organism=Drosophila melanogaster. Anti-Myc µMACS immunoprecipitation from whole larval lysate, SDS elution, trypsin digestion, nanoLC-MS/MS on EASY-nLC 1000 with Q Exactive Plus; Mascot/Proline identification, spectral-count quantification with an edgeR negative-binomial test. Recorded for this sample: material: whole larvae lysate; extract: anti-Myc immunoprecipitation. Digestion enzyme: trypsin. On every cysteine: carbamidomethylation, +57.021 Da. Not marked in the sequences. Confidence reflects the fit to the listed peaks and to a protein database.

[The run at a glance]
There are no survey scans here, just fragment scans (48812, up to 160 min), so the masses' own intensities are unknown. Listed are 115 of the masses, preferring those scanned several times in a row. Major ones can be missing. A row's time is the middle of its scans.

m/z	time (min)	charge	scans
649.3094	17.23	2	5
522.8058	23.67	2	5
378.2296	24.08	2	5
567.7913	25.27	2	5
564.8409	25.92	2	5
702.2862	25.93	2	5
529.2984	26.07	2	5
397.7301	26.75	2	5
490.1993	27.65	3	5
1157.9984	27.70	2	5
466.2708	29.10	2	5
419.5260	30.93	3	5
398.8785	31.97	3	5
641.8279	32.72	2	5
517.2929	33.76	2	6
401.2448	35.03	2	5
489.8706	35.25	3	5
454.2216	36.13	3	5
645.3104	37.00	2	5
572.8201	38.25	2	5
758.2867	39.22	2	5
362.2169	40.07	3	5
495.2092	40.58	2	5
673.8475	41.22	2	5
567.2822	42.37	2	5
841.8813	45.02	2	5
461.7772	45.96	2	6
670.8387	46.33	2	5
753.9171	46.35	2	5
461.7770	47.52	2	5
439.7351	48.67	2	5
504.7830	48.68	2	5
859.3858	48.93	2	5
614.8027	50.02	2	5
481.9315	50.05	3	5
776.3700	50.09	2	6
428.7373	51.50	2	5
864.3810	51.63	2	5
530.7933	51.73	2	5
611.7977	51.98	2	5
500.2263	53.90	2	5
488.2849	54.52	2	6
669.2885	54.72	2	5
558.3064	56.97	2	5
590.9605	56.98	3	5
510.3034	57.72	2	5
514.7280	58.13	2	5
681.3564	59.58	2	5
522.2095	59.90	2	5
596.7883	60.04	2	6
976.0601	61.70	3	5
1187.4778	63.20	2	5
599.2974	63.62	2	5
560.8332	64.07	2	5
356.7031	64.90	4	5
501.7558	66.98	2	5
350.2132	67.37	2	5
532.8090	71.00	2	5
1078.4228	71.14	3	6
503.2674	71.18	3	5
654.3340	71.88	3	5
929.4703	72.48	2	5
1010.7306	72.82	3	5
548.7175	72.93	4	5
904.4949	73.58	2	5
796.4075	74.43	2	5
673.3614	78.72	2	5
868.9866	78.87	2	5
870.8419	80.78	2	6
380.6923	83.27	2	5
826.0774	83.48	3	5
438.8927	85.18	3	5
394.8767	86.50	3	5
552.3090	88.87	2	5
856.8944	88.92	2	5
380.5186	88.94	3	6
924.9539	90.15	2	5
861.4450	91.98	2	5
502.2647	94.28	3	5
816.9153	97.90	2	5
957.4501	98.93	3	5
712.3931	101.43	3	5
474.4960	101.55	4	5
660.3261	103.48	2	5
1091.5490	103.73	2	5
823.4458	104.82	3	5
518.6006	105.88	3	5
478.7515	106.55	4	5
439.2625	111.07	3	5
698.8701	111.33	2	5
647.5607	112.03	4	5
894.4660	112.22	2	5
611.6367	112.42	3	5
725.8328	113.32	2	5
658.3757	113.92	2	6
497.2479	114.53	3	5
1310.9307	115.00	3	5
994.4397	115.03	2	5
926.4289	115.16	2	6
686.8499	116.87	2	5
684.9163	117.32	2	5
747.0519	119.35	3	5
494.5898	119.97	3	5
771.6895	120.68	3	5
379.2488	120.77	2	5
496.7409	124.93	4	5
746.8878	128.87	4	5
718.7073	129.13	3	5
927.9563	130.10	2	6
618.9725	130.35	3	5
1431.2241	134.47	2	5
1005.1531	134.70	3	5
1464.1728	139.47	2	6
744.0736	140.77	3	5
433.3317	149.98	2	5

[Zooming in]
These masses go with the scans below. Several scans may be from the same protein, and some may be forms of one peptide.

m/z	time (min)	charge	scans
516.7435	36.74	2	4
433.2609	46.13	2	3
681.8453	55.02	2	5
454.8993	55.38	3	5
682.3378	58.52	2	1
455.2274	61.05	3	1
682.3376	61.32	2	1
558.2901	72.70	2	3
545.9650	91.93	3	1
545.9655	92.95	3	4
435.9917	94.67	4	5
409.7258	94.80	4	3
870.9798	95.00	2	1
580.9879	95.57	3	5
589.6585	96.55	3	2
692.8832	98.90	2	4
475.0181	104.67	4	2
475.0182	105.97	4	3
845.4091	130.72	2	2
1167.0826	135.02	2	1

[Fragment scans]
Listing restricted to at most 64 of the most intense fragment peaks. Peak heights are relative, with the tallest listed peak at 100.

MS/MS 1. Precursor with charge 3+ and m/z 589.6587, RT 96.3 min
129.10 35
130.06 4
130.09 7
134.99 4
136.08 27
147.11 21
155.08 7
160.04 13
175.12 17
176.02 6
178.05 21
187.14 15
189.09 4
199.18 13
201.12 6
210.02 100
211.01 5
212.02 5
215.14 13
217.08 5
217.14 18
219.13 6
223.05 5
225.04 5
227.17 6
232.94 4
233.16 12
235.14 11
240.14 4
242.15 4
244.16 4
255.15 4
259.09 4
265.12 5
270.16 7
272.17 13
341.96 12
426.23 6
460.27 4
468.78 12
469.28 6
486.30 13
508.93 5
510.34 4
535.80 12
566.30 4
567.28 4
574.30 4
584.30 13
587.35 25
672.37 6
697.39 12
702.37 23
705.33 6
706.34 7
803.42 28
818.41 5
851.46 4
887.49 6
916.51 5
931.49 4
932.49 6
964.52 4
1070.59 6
Best candidate: no peptide assigned

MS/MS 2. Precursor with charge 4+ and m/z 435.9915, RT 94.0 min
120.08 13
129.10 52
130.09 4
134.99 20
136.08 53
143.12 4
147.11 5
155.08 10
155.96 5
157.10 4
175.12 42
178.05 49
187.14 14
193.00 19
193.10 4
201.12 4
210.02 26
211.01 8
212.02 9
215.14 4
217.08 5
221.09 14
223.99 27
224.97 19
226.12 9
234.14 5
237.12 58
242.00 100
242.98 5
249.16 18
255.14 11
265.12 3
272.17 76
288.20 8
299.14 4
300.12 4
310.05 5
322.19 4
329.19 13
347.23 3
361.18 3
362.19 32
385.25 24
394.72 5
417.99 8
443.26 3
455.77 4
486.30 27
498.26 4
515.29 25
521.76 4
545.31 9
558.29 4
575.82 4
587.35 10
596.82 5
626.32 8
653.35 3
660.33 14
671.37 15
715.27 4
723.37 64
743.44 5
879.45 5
Best candidate: KGEKDIPGLTDTTIPR
ID confidence: secure, 99%
From: Small ribosomal subunit protein eS6 (RpS6, P29327)
Annotation: 175.12: y1+, 272.17: y2+, 385.25: y3+, 486.30: y4+, 587.35: y5+, 443.26: b4+, 558.29: b5+, 671.37: b6+, 255.14: y2-NH3+

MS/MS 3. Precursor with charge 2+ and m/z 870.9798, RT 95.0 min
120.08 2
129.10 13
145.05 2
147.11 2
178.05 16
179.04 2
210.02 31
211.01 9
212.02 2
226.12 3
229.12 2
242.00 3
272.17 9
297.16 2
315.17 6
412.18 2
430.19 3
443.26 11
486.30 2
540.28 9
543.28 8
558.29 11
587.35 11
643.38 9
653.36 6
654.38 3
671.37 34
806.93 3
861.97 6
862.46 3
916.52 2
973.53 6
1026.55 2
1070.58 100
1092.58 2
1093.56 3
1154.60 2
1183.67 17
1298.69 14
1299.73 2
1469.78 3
Same neutral mass as scan 2, in a different charge state. The peaks in common include that scan's b4+, b5+, b6+, y2+ and y5+.
Best candidate: KGEKDIPGLTDTTIPR
ID confidence: secure, 99%
From: Small ribosomal subunit protein eS6 (RpS6, P29327)
Annotation: 272.17: y2+, 587.35: y5+, 973.53: y9+, 1070.58: y10+, 1183.67: y11+, 1298.69: y12+, 806.93: y15++, 315.17: b3+, 443.26: b4+, 558.29: b5+, 671.37: b6+, 1154.60: b11+, 1469.78: b14+, 297.16: b3-H2O+, 540.28: b5-H2O+, 653.36: b6-H2O+, 643.38: a6+, 861.97: precursor-H2O++, 862.46: precursor-NH3++, 229.12: int DI, 430.19: int GEKD

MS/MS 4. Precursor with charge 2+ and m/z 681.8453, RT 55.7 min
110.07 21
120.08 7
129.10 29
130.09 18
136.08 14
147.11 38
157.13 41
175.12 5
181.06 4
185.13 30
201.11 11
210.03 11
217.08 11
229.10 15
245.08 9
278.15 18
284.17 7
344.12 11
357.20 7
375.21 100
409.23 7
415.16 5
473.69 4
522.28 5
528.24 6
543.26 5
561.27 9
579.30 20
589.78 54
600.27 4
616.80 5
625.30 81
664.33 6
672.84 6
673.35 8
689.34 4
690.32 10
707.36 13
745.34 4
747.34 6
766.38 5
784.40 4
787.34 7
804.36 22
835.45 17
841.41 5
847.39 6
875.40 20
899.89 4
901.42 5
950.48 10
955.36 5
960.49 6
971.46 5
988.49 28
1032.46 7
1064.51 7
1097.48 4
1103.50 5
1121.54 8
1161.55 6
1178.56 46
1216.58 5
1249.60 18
Best candidate: IAGGNDKQGFPMK
ID confidence: secure, 99%
From: Small ribosomal subunit protein eS6 (RpS6, P29327)
Annotation: 147.11: y1+, 278.15: y2+, 375.21: y3+, 522.28: y4+, 579.30: y5+, 707.36: y6+, 835.45: y7+, 950.48: y8+, 1064.51: y9+, 1121.54: y10+, 561.27: y10++, 1178.56: y11+, 589.78: y11++, 1249.60: y12+, 625.30: y12++, 185.13: b2+, 528.24: b6+, 784.40: b8+, 841.41: b9+, 988.49: b10+, 1216.58: b12+, 129.10: y1-H2O+, 130.09: y1-NH3+, 357.20: y3-H2O+, 690.32: y6-NH3+, 766.38: b8-H2O+, 971.46: b10-NH3+, 600.27: b12-NH3++, 157.13: a2+, 960.49: a10+, 672.84: precursor-H2O++, 201.11: int PM-CO, 229.10: int PM, 344.12: int GGND, 120.08: F immonium, 673.35: precursor-H2O++ 13C

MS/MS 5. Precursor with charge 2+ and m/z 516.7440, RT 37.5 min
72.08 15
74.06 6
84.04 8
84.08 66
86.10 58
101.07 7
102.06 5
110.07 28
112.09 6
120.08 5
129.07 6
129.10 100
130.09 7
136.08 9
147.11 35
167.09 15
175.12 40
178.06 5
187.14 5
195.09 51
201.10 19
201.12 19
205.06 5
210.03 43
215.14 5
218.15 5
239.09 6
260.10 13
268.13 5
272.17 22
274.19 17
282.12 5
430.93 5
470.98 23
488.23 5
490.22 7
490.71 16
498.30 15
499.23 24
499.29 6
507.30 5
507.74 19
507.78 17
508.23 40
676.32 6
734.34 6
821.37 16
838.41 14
Best candidate: GHSCYRPR
ID confidence: favoured, 75%
From: Small ribosomal subunit protein eS6 (RpS6, P29327), if the peptide is right
Annotation: 175.12: y1+, 272.17: y2+, 838.41: y6+, 488.23: y7++, 195.09: b2+, 282.12: b3+, 734.34: y5-NH3+, 821.37: y6-NH3+, 167.09: a2+, 507.74: precursor-H2O++, 508.23: precursor-NH3++, 110.07: H immonium, 112.09: R-NH3 immonium, 136.08: Y immonium

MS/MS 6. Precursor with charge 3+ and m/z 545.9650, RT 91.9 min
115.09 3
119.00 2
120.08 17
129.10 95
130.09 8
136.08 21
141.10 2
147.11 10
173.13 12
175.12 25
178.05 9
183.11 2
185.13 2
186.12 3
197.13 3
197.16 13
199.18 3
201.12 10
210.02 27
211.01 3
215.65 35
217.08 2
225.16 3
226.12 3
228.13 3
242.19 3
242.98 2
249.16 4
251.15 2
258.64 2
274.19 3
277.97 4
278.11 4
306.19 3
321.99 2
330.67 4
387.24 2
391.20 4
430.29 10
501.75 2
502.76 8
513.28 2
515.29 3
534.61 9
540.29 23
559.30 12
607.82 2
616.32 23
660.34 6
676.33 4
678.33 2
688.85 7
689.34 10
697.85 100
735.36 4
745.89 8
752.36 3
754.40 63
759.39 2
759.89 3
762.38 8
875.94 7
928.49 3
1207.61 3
Best candidate: KLYNLSKEDDVRR
ID confidence: secure, 99%
From: Small ribosomal subunit protein eS6 (RpS6, P29327)
Annotation: 175.12: y1+, 430.29: y3+, 215.65: y3++, 660.34: y5+, 330.67: y5++, 502.76: y8++, 559.30: y9++, 616.32: y10++, 697.85: y11++, 754.40: y12++, 242.19: b2+, 688.85: y11-H2O++, 689.34: y11-NH3++, 745.89: y12-NH3++, 225.16: b2-NH3+, 387.24: b3-H2O+, 540.29: precursor-NH3+++, 173.13: int LS-CO, 183.11: int LS-H2O, 201.12: int LS, 228.13: int NL, 278.11: int YN, 391.20: int LYN, 136.08: Y immonium

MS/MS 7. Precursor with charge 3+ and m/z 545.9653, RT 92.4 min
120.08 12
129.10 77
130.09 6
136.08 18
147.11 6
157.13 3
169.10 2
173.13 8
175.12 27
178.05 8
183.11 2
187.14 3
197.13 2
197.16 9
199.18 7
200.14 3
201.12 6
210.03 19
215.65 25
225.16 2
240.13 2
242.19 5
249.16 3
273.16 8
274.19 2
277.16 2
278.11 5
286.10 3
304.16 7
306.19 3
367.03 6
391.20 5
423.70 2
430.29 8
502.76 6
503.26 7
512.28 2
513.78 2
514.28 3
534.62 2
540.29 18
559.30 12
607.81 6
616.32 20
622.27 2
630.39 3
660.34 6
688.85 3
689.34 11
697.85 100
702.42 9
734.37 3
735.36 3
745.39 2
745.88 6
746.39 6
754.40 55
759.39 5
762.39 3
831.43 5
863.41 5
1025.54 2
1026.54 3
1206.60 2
The same precursor as scan 6 and at about the same time. Shared peaks include that scan's y3+, y3++, y5+, y8++, y9++, y10++, y11++ and y12++.
Best candidate: KLYNLSKEDDVRR
ID confidence: secure, 99%
From: Small ribosomal subunit protein eS6 (RpS6, P29327)
Annotation: 175.12: y1+, 430.29: y3+, 215.65: y3++, 273.16: y4++, 660.34: y5+, 502.76: y8++, 559.30: y9++, 616.32: y10++, 697.85: y11++, 754.40: y12++, 503.26: y12+++, 242.19: b2+, 1206.60: b10+, 607.81: y10-NH3++, 688.85: y11-H2O++, 689.34: y11-NH3++, 745.39: y12-H2O++, 745.88: y12-NH3++, 225.16: b2-NH3+, 540.29: precursor-NH3+++, 173.13: int LS-CO, 183.11: int LS-H2O, 201.12: int LS, 249.16: int LY-CO, 277.16: int LY, 278.11: int YN, 391.20: int LYN, 136.08: Y immonium, 746.39: y12-NH3++ 13C

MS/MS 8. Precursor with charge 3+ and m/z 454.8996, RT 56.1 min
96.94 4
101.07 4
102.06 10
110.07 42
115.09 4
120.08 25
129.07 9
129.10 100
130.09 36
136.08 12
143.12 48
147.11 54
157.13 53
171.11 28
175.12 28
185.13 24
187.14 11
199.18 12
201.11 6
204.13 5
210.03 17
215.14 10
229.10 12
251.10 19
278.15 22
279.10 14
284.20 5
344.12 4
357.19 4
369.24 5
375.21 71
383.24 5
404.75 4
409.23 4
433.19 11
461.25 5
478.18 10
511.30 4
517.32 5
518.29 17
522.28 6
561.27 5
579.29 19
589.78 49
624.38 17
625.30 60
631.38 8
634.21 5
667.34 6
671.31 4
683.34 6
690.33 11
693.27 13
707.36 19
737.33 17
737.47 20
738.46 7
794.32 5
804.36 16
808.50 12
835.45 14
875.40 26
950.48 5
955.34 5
The same neutral mass as scan 4, at another charge and at about the same time. Recurring here: scan 4's y4+, y5+, y6+, y7+, y8+, y10++, y11++ and y12++.
Best candidate: IAGGNDKQGFPMK
ID confidence: secure, 99%
From: Small ribosomal subunit protein eS6 (RpS6, P29327)
Annotation: 147.11: y1+, 278.15: y2+, 375.21: y3+, 522.28: y4+, 579.29: y5+, 707.36: y6+, 835.45: y7+, 950.48: y8+, 561.27: y10++, 589.78: y11++, 625.30: y12++, 185.13: b2+, 129.10: y1-H2O+, 130.09: y1-NH3+, 357.19: y3-H2O+, 690.33: y6-NH3+, 157.13: a2+, 129.07: int AG, 201.11: int PM-CO, 229.10: int PM, 344.12: int GGND, 433.19: int GFPM, 461.25: int KQGF, 101.07: Q immonium, 120.08: F immonium

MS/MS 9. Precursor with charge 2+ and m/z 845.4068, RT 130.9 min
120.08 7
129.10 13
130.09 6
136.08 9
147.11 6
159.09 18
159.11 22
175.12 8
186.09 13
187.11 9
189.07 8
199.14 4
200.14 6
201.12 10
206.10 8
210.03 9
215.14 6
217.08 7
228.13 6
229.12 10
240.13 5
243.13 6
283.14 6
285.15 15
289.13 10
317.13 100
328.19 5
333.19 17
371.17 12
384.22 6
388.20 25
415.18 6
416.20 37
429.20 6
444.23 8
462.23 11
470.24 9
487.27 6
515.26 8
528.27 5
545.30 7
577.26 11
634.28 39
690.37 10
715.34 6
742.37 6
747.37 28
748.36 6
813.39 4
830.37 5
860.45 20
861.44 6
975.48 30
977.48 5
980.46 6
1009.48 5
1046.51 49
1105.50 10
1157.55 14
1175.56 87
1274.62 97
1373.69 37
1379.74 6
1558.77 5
Best candidate: MGQVVEADILGDEWK
ID confidence: probable, 90%
From: Small ribosomal subunit protein eS6 (RpS6, P29327)
Annotation: 147.11: y1+, 333.19: y2+, 462.23: y3+, 577.26: y4+, 634.28: y5+, 747.37: y6+, 860.45: y7+, 975.48: y8+, 1046.51: y9+, 1175.56: y10+, 1274.62: y11+, 1373.69: y12+, 1558.77: y14+, 189.07: b2+, 317.13: b3+, 416.20: b4+, 515.26: b5+, 715.34: b7+, 830.37: b8+, 129.10: y1-H2O+, 130.09: y1-NH3+, 444.23: y3-H2O+, 1157.55: y10-H2O+, 742.37: y13-H2O++, 289.13: a3+, 388.20: a4+, 487.27: a5+, 186.09: int GQ, 199.14: int VV, 200.14: int QV-CO, 201.12: int VE-CO, 228.13: int QV, 229.12: int VE, 285.15: int GQV, 328.19: int VVE, 384.22: int GQVV, 415.18: int VEAD, 159.09: W immonium

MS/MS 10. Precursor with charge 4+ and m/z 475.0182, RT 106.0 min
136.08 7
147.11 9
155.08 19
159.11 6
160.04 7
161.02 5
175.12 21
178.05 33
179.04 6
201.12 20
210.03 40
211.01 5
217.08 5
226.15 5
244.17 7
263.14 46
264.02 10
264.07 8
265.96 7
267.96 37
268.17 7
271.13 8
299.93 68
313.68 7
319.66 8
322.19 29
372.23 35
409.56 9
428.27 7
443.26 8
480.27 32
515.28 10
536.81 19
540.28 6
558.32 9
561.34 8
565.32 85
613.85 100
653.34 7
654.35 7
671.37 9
Compared with scan 3, the neutral mass is about 156.10 Da heavier. The peaks in common include that scan's b4+ and b6+. Moved by the same mass: that scan's y2+ to 428.27 (y3+ here).
Best candidate: KGEKDIPGLTDTTIPRR
ID confidence: secure, 99%
From: Small ribosomal subunit protein eS6 (RpS6, P29327)
Annotation: 175.12: y1+, 428.27: y3+, 372.23: y6++, 480.27: y8++, 536.81: y9++, 565.32: y10++, 613.85: y11++, 409.56: y11+++, 443.26: b4+, 671.37: b6+, 540.28: b5-H2O+, 271.13: b5-NH3++, 654.35: b6-NH3+, 155.08: int PG, 217.08: int TD, 268.17: int IPG

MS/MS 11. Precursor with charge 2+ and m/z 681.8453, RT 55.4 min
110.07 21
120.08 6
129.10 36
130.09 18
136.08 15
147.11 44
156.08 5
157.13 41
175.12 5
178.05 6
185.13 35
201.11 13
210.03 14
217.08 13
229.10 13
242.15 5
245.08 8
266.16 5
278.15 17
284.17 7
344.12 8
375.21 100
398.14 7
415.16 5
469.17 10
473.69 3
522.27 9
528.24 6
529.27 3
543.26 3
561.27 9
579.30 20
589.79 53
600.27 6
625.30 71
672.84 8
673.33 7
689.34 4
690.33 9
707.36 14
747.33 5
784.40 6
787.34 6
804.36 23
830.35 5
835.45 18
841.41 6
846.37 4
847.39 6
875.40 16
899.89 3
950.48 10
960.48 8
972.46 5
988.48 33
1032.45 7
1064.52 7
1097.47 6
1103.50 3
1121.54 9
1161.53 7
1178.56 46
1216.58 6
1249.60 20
Same precursor as scan 4 and at about the same time. Recurring here: that scan's y8+, y9+, y10+, y10++, y11+, y11++, y12+ and y12++.
Best candidate: IAGGNDKQGFPMK
ID confidence: secure, 99%
From: Small ribosomal subunit protein eS6 (RpS6, P29327)
Annotation: 147.11: y1+, 278.15: y2+, 375.21: y3+, 522.27: y4+, 579.30: y5+, 707.36: y6+, 835.45: y7+, 950.48: y8+, 1064.52: y9+, 1121.54: y10+, 561.27: y10++, 1178.56: y11+, 589.79: y11++, 1249.60: y12+, 625.30: y12++, 185.13: b2+, 242.15: b3+, 528.24: b6+, 784.40: b8+, 841.41: b9+, 988.48: b10+, 1216.58: b12+, 129.10: y1-H2O+, 130.09: y1-NH3+, 690.33: y6-NH3+, 1161.53: y11-NH3+, 600.27: b12-NH3++, 157.13: a2+, 960.48: a10+, 672.84: precursor-H2O++, 673.33: precursor-NH3++, 201.11: int PM-CO, 229.10: int PM, 344.12: int GGND, 120.08: F immonium

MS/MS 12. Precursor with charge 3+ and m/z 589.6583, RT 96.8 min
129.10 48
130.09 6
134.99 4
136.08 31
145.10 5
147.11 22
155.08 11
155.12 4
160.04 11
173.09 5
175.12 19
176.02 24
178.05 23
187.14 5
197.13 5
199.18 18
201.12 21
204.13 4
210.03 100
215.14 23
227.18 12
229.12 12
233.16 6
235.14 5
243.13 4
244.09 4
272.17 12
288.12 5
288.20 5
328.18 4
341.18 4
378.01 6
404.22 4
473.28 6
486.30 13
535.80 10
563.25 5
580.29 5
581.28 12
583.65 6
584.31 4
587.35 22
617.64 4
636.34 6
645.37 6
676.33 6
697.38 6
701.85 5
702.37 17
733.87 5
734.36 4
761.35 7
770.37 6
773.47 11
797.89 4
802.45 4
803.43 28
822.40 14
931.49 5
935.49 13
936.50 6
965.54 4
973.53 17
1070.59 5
Relative to scan 3, this peptide measures about 26.01 Da heavier. Recurring here: that scan's y2+, y5+, y9+ and y10+. Shifted by that mass: scan 3's b3+ to 341.18, b6+ to 697.38.
Best candidate: (+26)-KGEKDIPGLTDTTIPR
ID confidence: uncertain, 60%
From: Small ribosomal subunit protein eS6 (RpS6, P29327), if the peptide is right
Annotation: 175.12: y1+, 272.17: y2+, 486.30: y4+, 587.35: y5+, 702.37: y6+, 803.43: y7+, 973.53: y9+, 1070.59: y10+, 535.80: y10++, 155.12: b1+, 341.18: b3+, 235.14: b4++, 584.31: b5+, 697.38: b6+, 583.65: precursor-H2O+++

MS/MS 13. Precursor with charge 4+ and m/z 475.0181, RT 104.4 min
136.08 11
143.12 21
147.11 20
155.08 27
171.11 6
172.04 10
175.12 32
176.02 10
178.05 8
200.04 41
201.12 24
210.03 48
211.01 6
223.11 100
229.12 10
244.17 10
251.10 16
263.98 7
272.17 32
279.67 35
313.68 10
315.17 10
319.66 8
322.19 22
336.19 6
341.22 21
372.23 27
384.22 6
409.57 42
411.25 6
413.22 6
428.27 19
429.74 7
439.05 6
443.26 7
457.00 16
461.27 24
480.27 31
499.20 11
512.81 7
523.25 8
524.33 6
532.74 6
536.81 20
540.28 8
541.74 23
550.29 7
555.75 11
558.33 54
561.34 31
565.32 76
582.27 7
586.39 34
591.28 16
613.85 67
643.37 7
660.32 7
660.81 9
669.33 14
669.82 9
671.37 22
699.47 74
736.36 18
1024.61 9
Same precursor as scan 10, but 2 min earlier. Recurring here: that scan's y1+, y3+, y6++, y8++, y9++, y10++, y11++ and y11+++.
Best candidate: KGEKDIPGLTDTTIPRR
ID confidence: secure, 99%
From: Small ribosomal subunit protein eS6 (RpS6, P29327)
Annotation: 175.12: y1+, 428.27: y3+, 372.23: y6++, 429.74: y7++, 480.27: y8++, 536.81: y9++, 565.32: y10++, 613.85: y11++, 409.57: y11+++, 315.17: b3+, 443.26: b4+, 671.37: b6+, 336.19: b6++, 413.22: b8++, 411.25: y3-NH3+, 524.33: y4-NH3+, 540.28: b5-H2O+, 643.37: a6+

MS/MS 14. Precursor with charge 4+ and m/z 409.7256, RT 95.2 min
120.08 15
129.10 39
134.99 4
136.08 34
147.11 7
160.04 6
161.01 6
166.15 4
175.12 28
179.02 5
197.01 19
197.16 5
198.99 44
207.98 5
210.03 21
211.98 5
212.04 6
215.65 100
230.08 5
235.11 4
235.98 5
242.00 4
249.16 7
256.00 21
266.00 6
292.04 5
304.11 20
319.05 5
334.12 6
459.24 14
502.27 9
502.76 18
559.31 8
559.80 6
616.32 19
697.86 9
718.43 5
The same neutral mass as scan 6, at another charge, but 3 min later. Recurring here: scan 6's y1+, y3++, y8++, y9++, y10++ and y11++.
Best candidate: KLYNLSKEDDVRR
ID confidence: secure, 99%
From: Small ribosomal subunit protein eS6 (RpS6, P29327)
Annotation: 175.12: y1+, 215.65: y3++, 459.24: y7++, 502.76: y8++, 559.31: y9++, 616.32: y10++, 697.86: y11++, 502.27: b4-NH3+, 136.08: Y immonium

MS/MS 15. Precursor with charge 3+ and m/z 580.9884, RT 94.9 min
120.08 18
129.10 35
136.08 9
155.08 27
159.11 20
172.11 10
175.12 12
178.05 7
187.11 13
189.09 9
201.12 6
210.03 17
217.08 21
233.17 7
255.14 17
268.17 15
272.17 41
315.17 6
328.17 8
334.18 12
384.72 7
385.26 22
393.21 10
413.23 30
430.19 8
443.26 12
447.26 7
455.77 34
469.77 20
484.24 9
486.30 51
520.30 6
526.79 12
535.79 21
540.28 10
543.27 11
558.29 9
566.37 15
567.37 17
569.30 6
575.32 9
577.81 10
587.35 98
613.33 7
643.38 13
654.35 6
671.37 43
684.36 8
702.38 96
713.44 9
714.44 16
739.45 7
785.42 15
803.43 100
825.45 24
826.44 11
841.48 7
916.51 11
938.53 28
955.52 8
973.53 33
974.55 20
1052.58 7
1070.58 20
Same neutral mass as scan 3, at another charge and at about the same time. The peaks in common include scan 3's b3+, b4+, b5+, b6+, y2+, y5+, y9+ and y10+.
Best candidate: KGEKDIPGLTDTTIPR
ID confidence: secure, 99%
From: Small ribosomal subunit protein eS6 (RpS6, P29327)
Annotation: 175.12: y1+, 272.17: y2+, 385.26: y3+, 486.30: y4+, 587.35: y5+, 702.38: y6+, 803.43: y7+, 916.51: y8+, 973.53: y9+, 1070.58: y10+, 535.79: y10++, 315.17: b3+, 443.26: b4+, 558.29: b5+, 671.37: b6+, 384.72: b7++, 825.45: b8+, 413.23: b8++, 938.53: b9+, 469.77: b9++, 520.30: b10++, 577.81: b11++, 255.14: y2-NH3+, 684.36: y6-H2O+, 785.42: y7-H2O+, 393.21: y7-H2O++, 955.52: y9-H2O+, 1052.58: y10-H2O+, 526.79: y10-H2O++, 540.28: b5-H2O+, 654.35: b6-NH3+, 643.38: a6+, 575.32: precursor-NH3+++, 155.08: int PG, 189.09: int TD-CO, 217.08: int TD, 268.17: int IPG, 430.19: int GEKD, 484.24: int PGLTD

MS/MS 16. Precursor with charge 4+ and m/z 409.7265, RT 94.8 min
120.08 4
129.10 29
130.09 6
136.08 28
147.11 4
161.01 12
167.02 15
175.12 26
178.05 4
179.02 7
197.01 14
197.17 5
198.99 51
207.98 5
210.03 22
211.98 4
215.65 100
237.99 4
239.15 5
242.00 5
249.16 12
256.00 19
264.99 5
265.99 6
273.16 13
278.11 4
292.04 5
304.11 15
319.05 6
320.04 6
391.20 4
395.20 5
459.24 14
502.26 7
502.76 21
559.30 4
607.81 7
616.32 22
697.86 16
Same neutral mass as scan 7, in a different charge state, but 2 min later. The peaks in common include scan 7's y1+, y3++, y4++, y8++, y9++, y10++ and y11++.
Best candidate: KLYNLSKEDDVRR
ID confidence: secure, 99%
From: Small ribosomal subunit protein eS6 (RpS6, P29327)
Annotation: 175.12: y1+, 215.65: y3++, 273.16: y4++, 395.20: y6++, 459.24: y7++, 502.76: y8++, 559.30: y9++, 616.32: y10++, 697.86: y11++, 607.81: y10-NH3++, 502.26: b4-NH3+, 278.11: int YN, 391.20: int LYN, 136.08: Y immonium

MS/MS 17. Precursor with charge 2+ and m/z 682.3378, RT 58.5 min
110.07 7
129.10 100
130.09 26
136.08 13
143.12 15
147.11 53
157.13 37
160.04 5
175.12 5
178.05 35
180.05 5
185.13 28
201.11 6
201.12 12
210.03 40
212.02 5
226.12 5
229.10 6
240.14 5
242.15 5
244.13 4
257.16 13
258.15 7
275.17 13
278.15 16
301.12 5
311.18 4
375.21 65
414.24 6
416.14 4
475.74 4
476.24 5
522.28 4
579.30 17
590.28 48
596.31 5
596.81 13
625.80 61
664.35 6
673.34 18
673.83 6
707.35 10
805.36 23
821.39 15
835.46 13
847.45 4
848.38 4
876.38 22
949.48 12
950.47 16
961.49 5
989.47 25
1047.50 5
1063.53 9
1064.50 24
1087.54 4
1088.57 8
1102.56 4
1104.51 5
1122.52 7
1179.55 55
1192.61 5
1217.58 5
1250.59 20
Against scan 8, the neutral mass is about 0.98 Da heavier. Recurring here: scan 8's y1+, y2+, y3+, y4+, y5+, y6+, y7+ and y8+. Shifted by that mass, divided by the ion's charge: that scan's y11++ to 590.28, y12++ to 625.80.
Best candidate: IAGGN(deam)DKQGFPMK
ID confidence: probable, 95%
From: Small ribosomal subunit protein eS6 (RpS6, P29327)
Annotation: 147.11: y1+, 278.15: y2+, 375.21: y3+, 522.28: y4+, 579.30: y5+, 707.35: y6+, 835.46: y7+, 950.47: y8+, 475.74: y8++, 1122.52: y10+, 1179.55: y11+, 590.28: y11++, 1250.59: y12+, 625.80: y12++, 185.13: b2+, 242.15: b3+, 989.47: b10+, 1217.58: b12+, 129.10: y1-H2O+, 130.09: y1-NH3+, 1047.50: y9-H2O+, 1104.51: y10-H2O+, 157.13: a2+, 673.34: precursor-H2O++, 673.83: precursor-NH3++, 201.11: int PM-CO, 229.10: int PM, 244.13: int DK, 257.16: int KQ, 301.12: int AGGN(deam)

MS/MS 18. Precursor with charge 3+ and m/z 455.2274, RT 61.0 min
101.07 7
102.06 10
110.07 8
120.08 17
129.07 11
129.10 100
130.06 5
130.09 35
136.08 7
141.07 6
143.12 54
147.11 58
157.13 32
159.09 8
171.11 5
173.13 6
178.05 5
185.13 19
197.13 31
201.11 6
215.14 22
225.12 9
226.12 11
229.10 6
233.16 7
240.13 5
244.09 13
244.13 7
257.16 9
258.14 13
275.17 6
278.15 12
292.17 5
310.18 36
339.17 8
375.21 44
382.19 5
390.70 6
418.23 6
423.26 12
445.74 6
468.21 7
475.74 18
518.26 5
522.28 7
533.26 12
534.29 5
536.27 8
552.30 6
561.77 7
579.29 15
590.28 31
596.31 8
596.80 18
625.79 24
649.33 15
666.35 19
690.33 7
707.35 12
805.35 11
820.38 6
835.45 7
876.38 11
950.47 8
Same neutral mass as scan 17, at another charge, but 3 min later. Recurring here: scan 17's y4+, y5+, y6+, y7+, y8+, y8++, y11++ and y12++.
Best candidate: IAGGN(deam)DKQGFPMK
ID confidence: secure, 98%
From: Small ribosomal subunit protein eS6 (RpS6, P29327)
Annotation: 147.11: y1+, 278.15: y2+, 375.21: y3+, 522.28: y4+, 579.29: y5+, 707.35: y6+, 835.45: y7+, 418.23: y7++, 950.47: y8+, 475.74: y8++, 533.26: y9++, 561.77: y10++, 590.28: y11++, 625.79: y12++, 185.13: b2+, 129.10: y1-H2O+, 130.09: y1-NH3+, 690.33: y6-NH3+, 157.13: a2+, 101.07: Q immonium, 120.08: F immonium

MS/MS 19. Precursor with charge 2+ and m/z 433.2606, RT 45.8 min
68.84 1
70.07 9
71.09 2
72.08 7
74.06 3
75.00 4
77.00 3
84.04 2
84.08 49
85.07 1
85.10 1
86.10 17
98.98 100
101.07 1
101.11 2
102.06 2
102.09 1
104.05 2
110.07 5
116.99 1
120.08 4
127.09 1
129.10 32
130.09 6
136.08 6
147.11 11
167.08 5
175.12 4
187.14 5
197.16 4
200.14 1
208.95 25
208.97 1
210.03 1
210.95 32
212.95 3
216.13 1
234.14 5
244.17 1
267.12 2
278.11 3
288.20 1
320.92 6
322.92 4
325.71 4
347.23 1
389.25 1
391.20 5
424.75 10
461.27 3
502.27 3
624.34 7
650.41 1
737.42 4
Best candidate: KLYNLSK
ID confidence: secure, 99%
From: Small ribosomal subunit protein eS6 (RpS6, P29327)
Annotation: 147.11: y1+, 234.14: y2+, 347.23: y3+, 461.27: y4+, 624.34: y5+, 737.42: y6+, 129.10: y1-H2O+, 130.09: y1-NH3+, 216.13: y2-H2O+, 502.27: b4-NH3+, 101.11: a1+, 424.75: precursor-NH3++, 84.08: K-NH3 immonium, 86.10: L/I immonium, 136.08: Y immonium

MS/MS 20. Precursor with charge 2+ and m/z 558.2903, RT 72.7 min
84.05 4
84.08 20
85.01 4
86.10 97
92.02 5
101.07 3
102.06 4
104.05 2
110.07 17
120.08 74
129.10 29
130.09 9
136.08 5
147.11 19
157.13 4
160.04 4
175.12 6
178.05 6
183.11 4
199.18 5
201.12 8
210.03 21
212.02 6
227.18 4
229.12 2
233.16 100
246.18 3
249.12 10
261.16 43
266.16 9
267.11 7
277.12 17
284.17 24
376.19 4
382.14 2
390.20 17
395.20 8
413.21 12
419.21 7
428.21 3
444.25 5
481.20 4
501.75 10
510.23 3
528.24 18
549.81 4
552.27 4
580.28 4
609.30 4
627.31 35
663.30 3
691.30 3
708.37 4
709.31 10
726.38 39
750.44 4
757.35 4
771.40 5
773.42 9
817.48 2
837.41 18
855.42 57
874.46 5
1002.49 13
Best candidate: LFEVVDEHK
ID confidence: secure, 99%
From: Small ribosomal subunit protein eS6 (RpS6, P29327)
Annotation: 147.11: y1+, 284.17: y2+, 413.21: y3+, 528.24: y4+, 627.31: y5+, 726.38: y6+, 855.42: y7+, 428.21: y7++, 1002.49: y8+, 501.75: y8++, 261.16: b2+, 390.20: b3+, 129.10: y1-H2O+, 130.09: y1-NH3+, 266.16: y2-H2O+, 395.20: y3-H2O+, 510.23: y4-H2O+, 609.30: y5-H2O+, 708.37: y6-H2O+, 837.41: y7-H2O+, 419.21: y7-H2O++, 233.16: a2+, 201.12: int EV-CO, 229.12: int EV, 249.12: int FE-CO, 267.11: int EH, 277.12: int FE, 376.19: int FEV, 382.14: int DEH, 481.20: int VDEH, 84.05: E-H2O immonium, 84.08: K-NH3 immonium, 86.10: L/I immonium, 102.06: E immonium, 110.07: H immonium, 120.08: F immonium

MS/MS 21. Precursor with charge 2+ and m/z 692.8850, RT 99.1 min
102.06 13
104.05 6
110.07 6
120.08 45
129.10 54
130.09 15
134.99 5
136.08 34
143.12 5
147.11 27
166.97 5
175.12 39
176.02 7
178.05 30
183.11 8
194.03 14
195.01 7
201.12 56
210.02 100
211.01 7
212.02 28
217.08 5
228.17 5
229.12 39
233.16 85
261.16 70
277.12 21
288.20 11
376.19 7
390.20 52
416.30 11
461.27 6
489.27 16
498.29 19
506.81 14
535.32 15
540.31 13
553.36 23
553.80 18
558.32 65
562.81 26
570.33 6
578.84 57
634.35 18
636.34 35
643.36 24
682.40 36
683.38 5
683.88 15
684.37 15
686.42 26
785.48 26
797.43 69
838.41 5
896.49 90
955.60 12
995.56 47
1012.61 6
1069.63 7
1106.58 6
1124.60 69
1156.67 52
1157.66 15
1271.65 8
Against scan 20, this peptide measures about 269.19 Da heavier. Shared peaks include scan 20's b2+ and b3+. Moved by the same mass: that scan's y1+ to 416.30 (y3+ here), y2+ to 553.36 (y4+ here), y3+ to 682.40 (y5+ here), y4+ to 797.43 (y6+ here), y5+ to 896.49 (y7+ here).
Best candidate: LFEVVDEHKLR
ID confidence: secure, 99%
From: Small ribosomal subunit protein eS6 (RpS6, P29327)
Annotation: 175.12: y1+, 288.20: y2+, 416.30: y3+, 553.36: y4+, 682.40: y5+, 797.43: y6+, 896.49: y7+, 995.56: y8+, 498.29: y8++, 1124.60: y9+, 562.81: y9++, 1271.65: y10+, 636.34: y10++, 261.16: b2+, 390.20: b3+, 489.27: b4+, 1106.58: y9-H2O+, 553.80: y9-H2O++, 570.33: b5-H2O+, 233.16: a2+, 461.27: a4+, 683.88: precursor-H2O++, 684.37: precursor-NH3++, 201.12: int EV-CO, 229.12: int EV, 277.12: int FE, 376.19: int FEV, 102.06: E immonium, 110.07: H immonium, 120.08: F immonium

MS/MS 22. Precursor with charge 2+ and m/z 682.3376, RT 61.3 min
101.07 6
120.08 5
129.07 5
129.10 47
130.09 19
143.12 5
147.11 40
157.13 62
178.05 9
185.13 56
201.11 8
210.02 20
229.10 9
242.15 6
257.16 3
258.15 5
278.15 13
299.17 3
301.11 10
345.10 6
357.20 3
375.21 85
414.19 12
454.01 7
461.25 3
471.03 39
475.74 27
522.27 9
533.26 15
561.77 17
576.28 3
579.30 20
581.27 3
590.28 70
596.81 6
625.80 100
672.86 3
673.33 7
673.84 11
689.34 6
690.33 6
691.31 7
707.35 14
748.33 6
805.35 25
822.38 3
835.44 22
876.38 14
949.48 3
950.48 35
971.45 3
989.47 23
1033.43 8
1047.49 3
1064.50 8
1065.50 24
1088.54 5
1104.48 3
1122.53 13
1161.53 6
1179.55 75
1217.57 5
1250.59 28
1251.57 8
Same neutral mass as scan 18, at another charge and at about the same time. The peaks in common include that scan's y6+, y7+, y8+, y8++, y9++, y10++, y11++ and y12++.
Best candidate: IAGGN(deam)DKQGFPMK
ID confidence: secure, 99%
From: Small ribosomal subunit protein eS6 (RpS6, P29327)
Annotation: 147.11: y1+, 278.15: y2+, 375.21: y3+, 522.27: y4+, 579.30: y5+, 707.35: y6+, 835.44: y7+, 950.48: y8+, 475.74: y8++, 1065.50: y9+, 533.26: y9++, 1122.53: y10+, 561.77: y10++, 1179.55: y11+, 590.28: y11++, 1250.59: y12+, 625.80: y12++, 185.13: b2+, 242.15: b3+, 299.17: b4+, 414.19: b5+, 989.47: b10+, 1217.57: b12+, 129.10: y1-H2O+, 130.09: y1-NH3+, 357.20: y3-H2O+, 690.33: y6-NH3+, 1047.49: y9-H2O+, 1161.53: y11-H2O+, 581.27: y11-H2O++, 971.45: b10-H2O+, 157.13: a2+, 673.33: precursor-H2O++, 129.07: int AG, 201.11: int PM-CO, 229.10: int PM, 257.16: int KQ, 301.11: int AGGN(deam), 345.10: int GGN(deam)D, 461.25: int KQGF, 101.07: Q immonium, 120.08: F immonium

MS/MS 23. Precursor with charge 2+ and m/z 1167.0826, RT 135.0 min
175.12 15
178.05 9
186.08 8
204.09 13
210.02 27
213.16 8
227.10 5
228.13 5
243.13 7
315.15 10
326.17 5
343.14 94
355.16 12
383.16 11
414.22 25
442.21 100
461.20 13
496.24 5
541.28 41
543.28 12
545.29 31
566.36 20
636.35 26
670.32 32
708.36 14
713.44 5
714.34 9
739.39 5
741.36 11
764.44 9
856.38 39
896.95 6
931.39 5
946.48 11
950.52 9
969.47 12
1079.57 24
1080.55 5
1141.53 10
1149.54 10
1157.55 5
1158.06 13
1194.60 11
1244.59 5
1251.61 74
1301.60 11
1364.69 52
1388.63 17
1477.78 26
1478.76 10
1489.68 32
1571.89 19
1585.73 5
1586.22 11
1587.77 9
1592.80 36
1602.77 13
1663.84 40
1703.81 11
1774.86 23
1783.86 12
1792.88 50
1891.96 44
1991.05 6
Best candidate: (+26)-MGQVVEADILGDEWKGYQLR
ID confidence: probable, 85%
From: Small ribosomal subunit protein eS6 (RpS6, P29327)
Annotation: 175.12: y1+, 636.35: y5+, 764.44: y6+, 950.52: y7+, 1079.57: y8+, 1194.60: y9+, 1251.61: y10+, 1364.69: y11+, 1477.78: y12+, 739.39: y12++, 1592.80: y13+, 1663.84: y14+, 1792.88: y15+, 896.95: y15++, 1891.96: y16+, 946.48: y16++, 1991.05: y17+, 343.14: b3+, 442.21: b4+, 541.28: b5+, 670.32: b6+, 741.36: b7+, 856.38: b8+, 969.47: b9+, 1774.86: y15-H2O+, 315.15: a3+, 414.22: a4+, 1158.06: precursor-H2O++, 228.13: int QV

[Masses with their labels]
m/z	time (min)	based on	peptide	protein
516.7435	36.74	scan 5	GHSCYRPR (uncertain)	RpS6, if the peptide is right
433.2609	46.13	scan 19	KLYNLSK	RpS6
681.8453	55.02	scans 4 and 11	IAGGNDKQGFPMK	RpS6
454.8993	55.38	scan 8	IAGGNDKQGFPMK	RpS6
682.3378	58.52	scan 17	IAGGN(deam)DKQGFPMK	RpS6
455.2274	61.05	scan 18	IAGGN(deam)DKQGFPMK	RpS6
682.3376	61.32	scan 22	IAGGN(deam)DKQGFPMK	RpS6
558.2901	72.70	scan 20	LFEVVDEHK	RpS6
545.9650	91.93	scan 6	KLYNLSKEDDVRR	RpS6
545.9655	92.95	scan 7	KLYNLSKEDDVRR	RpS6
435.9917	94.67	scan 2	KGEKDIPGLTDTTIPR	RpS6
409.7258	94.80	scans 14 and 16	KLYNLSKEDDVRR	RpS6
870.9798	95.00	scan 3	KGEKDIPGLTDTTIPR	RpS6
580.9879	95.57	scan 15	KGEKDIPGLTDTTIPR	RpS6
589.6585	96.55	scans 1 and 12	(+26)-KGEKDIPGLTDTTIPR (uncertain)	RpS6, if the peptide is right
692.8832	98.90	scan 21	LFEVVDEHKLR	RpS6
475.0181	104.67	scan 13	KGEKDIPGLTDTTIPRR	RpS6
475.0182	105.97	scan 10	KGEKDIPGLTDTTIPRR	RpS6
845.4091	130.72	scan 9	MGQVVEADILGDEWK	RpS6
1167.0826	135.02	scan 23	(+26)-MGQVVEADILGDEWKGYQLR	RpS6

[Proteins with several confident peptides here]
- Scans 2, 3, 4, 6, 7, 8, 9, 10, 11, 13, 14, 15, 16, 17, 18, 19, 20, 21, 22 and 23: 9 peptides of Small ribosomal subunit protein eS6 (RpS6, P29327). These scans cover residues 15-25, 32-64, 116-132 and 143-155 of its 248 residues. Scans 5 and 12 may belong here too.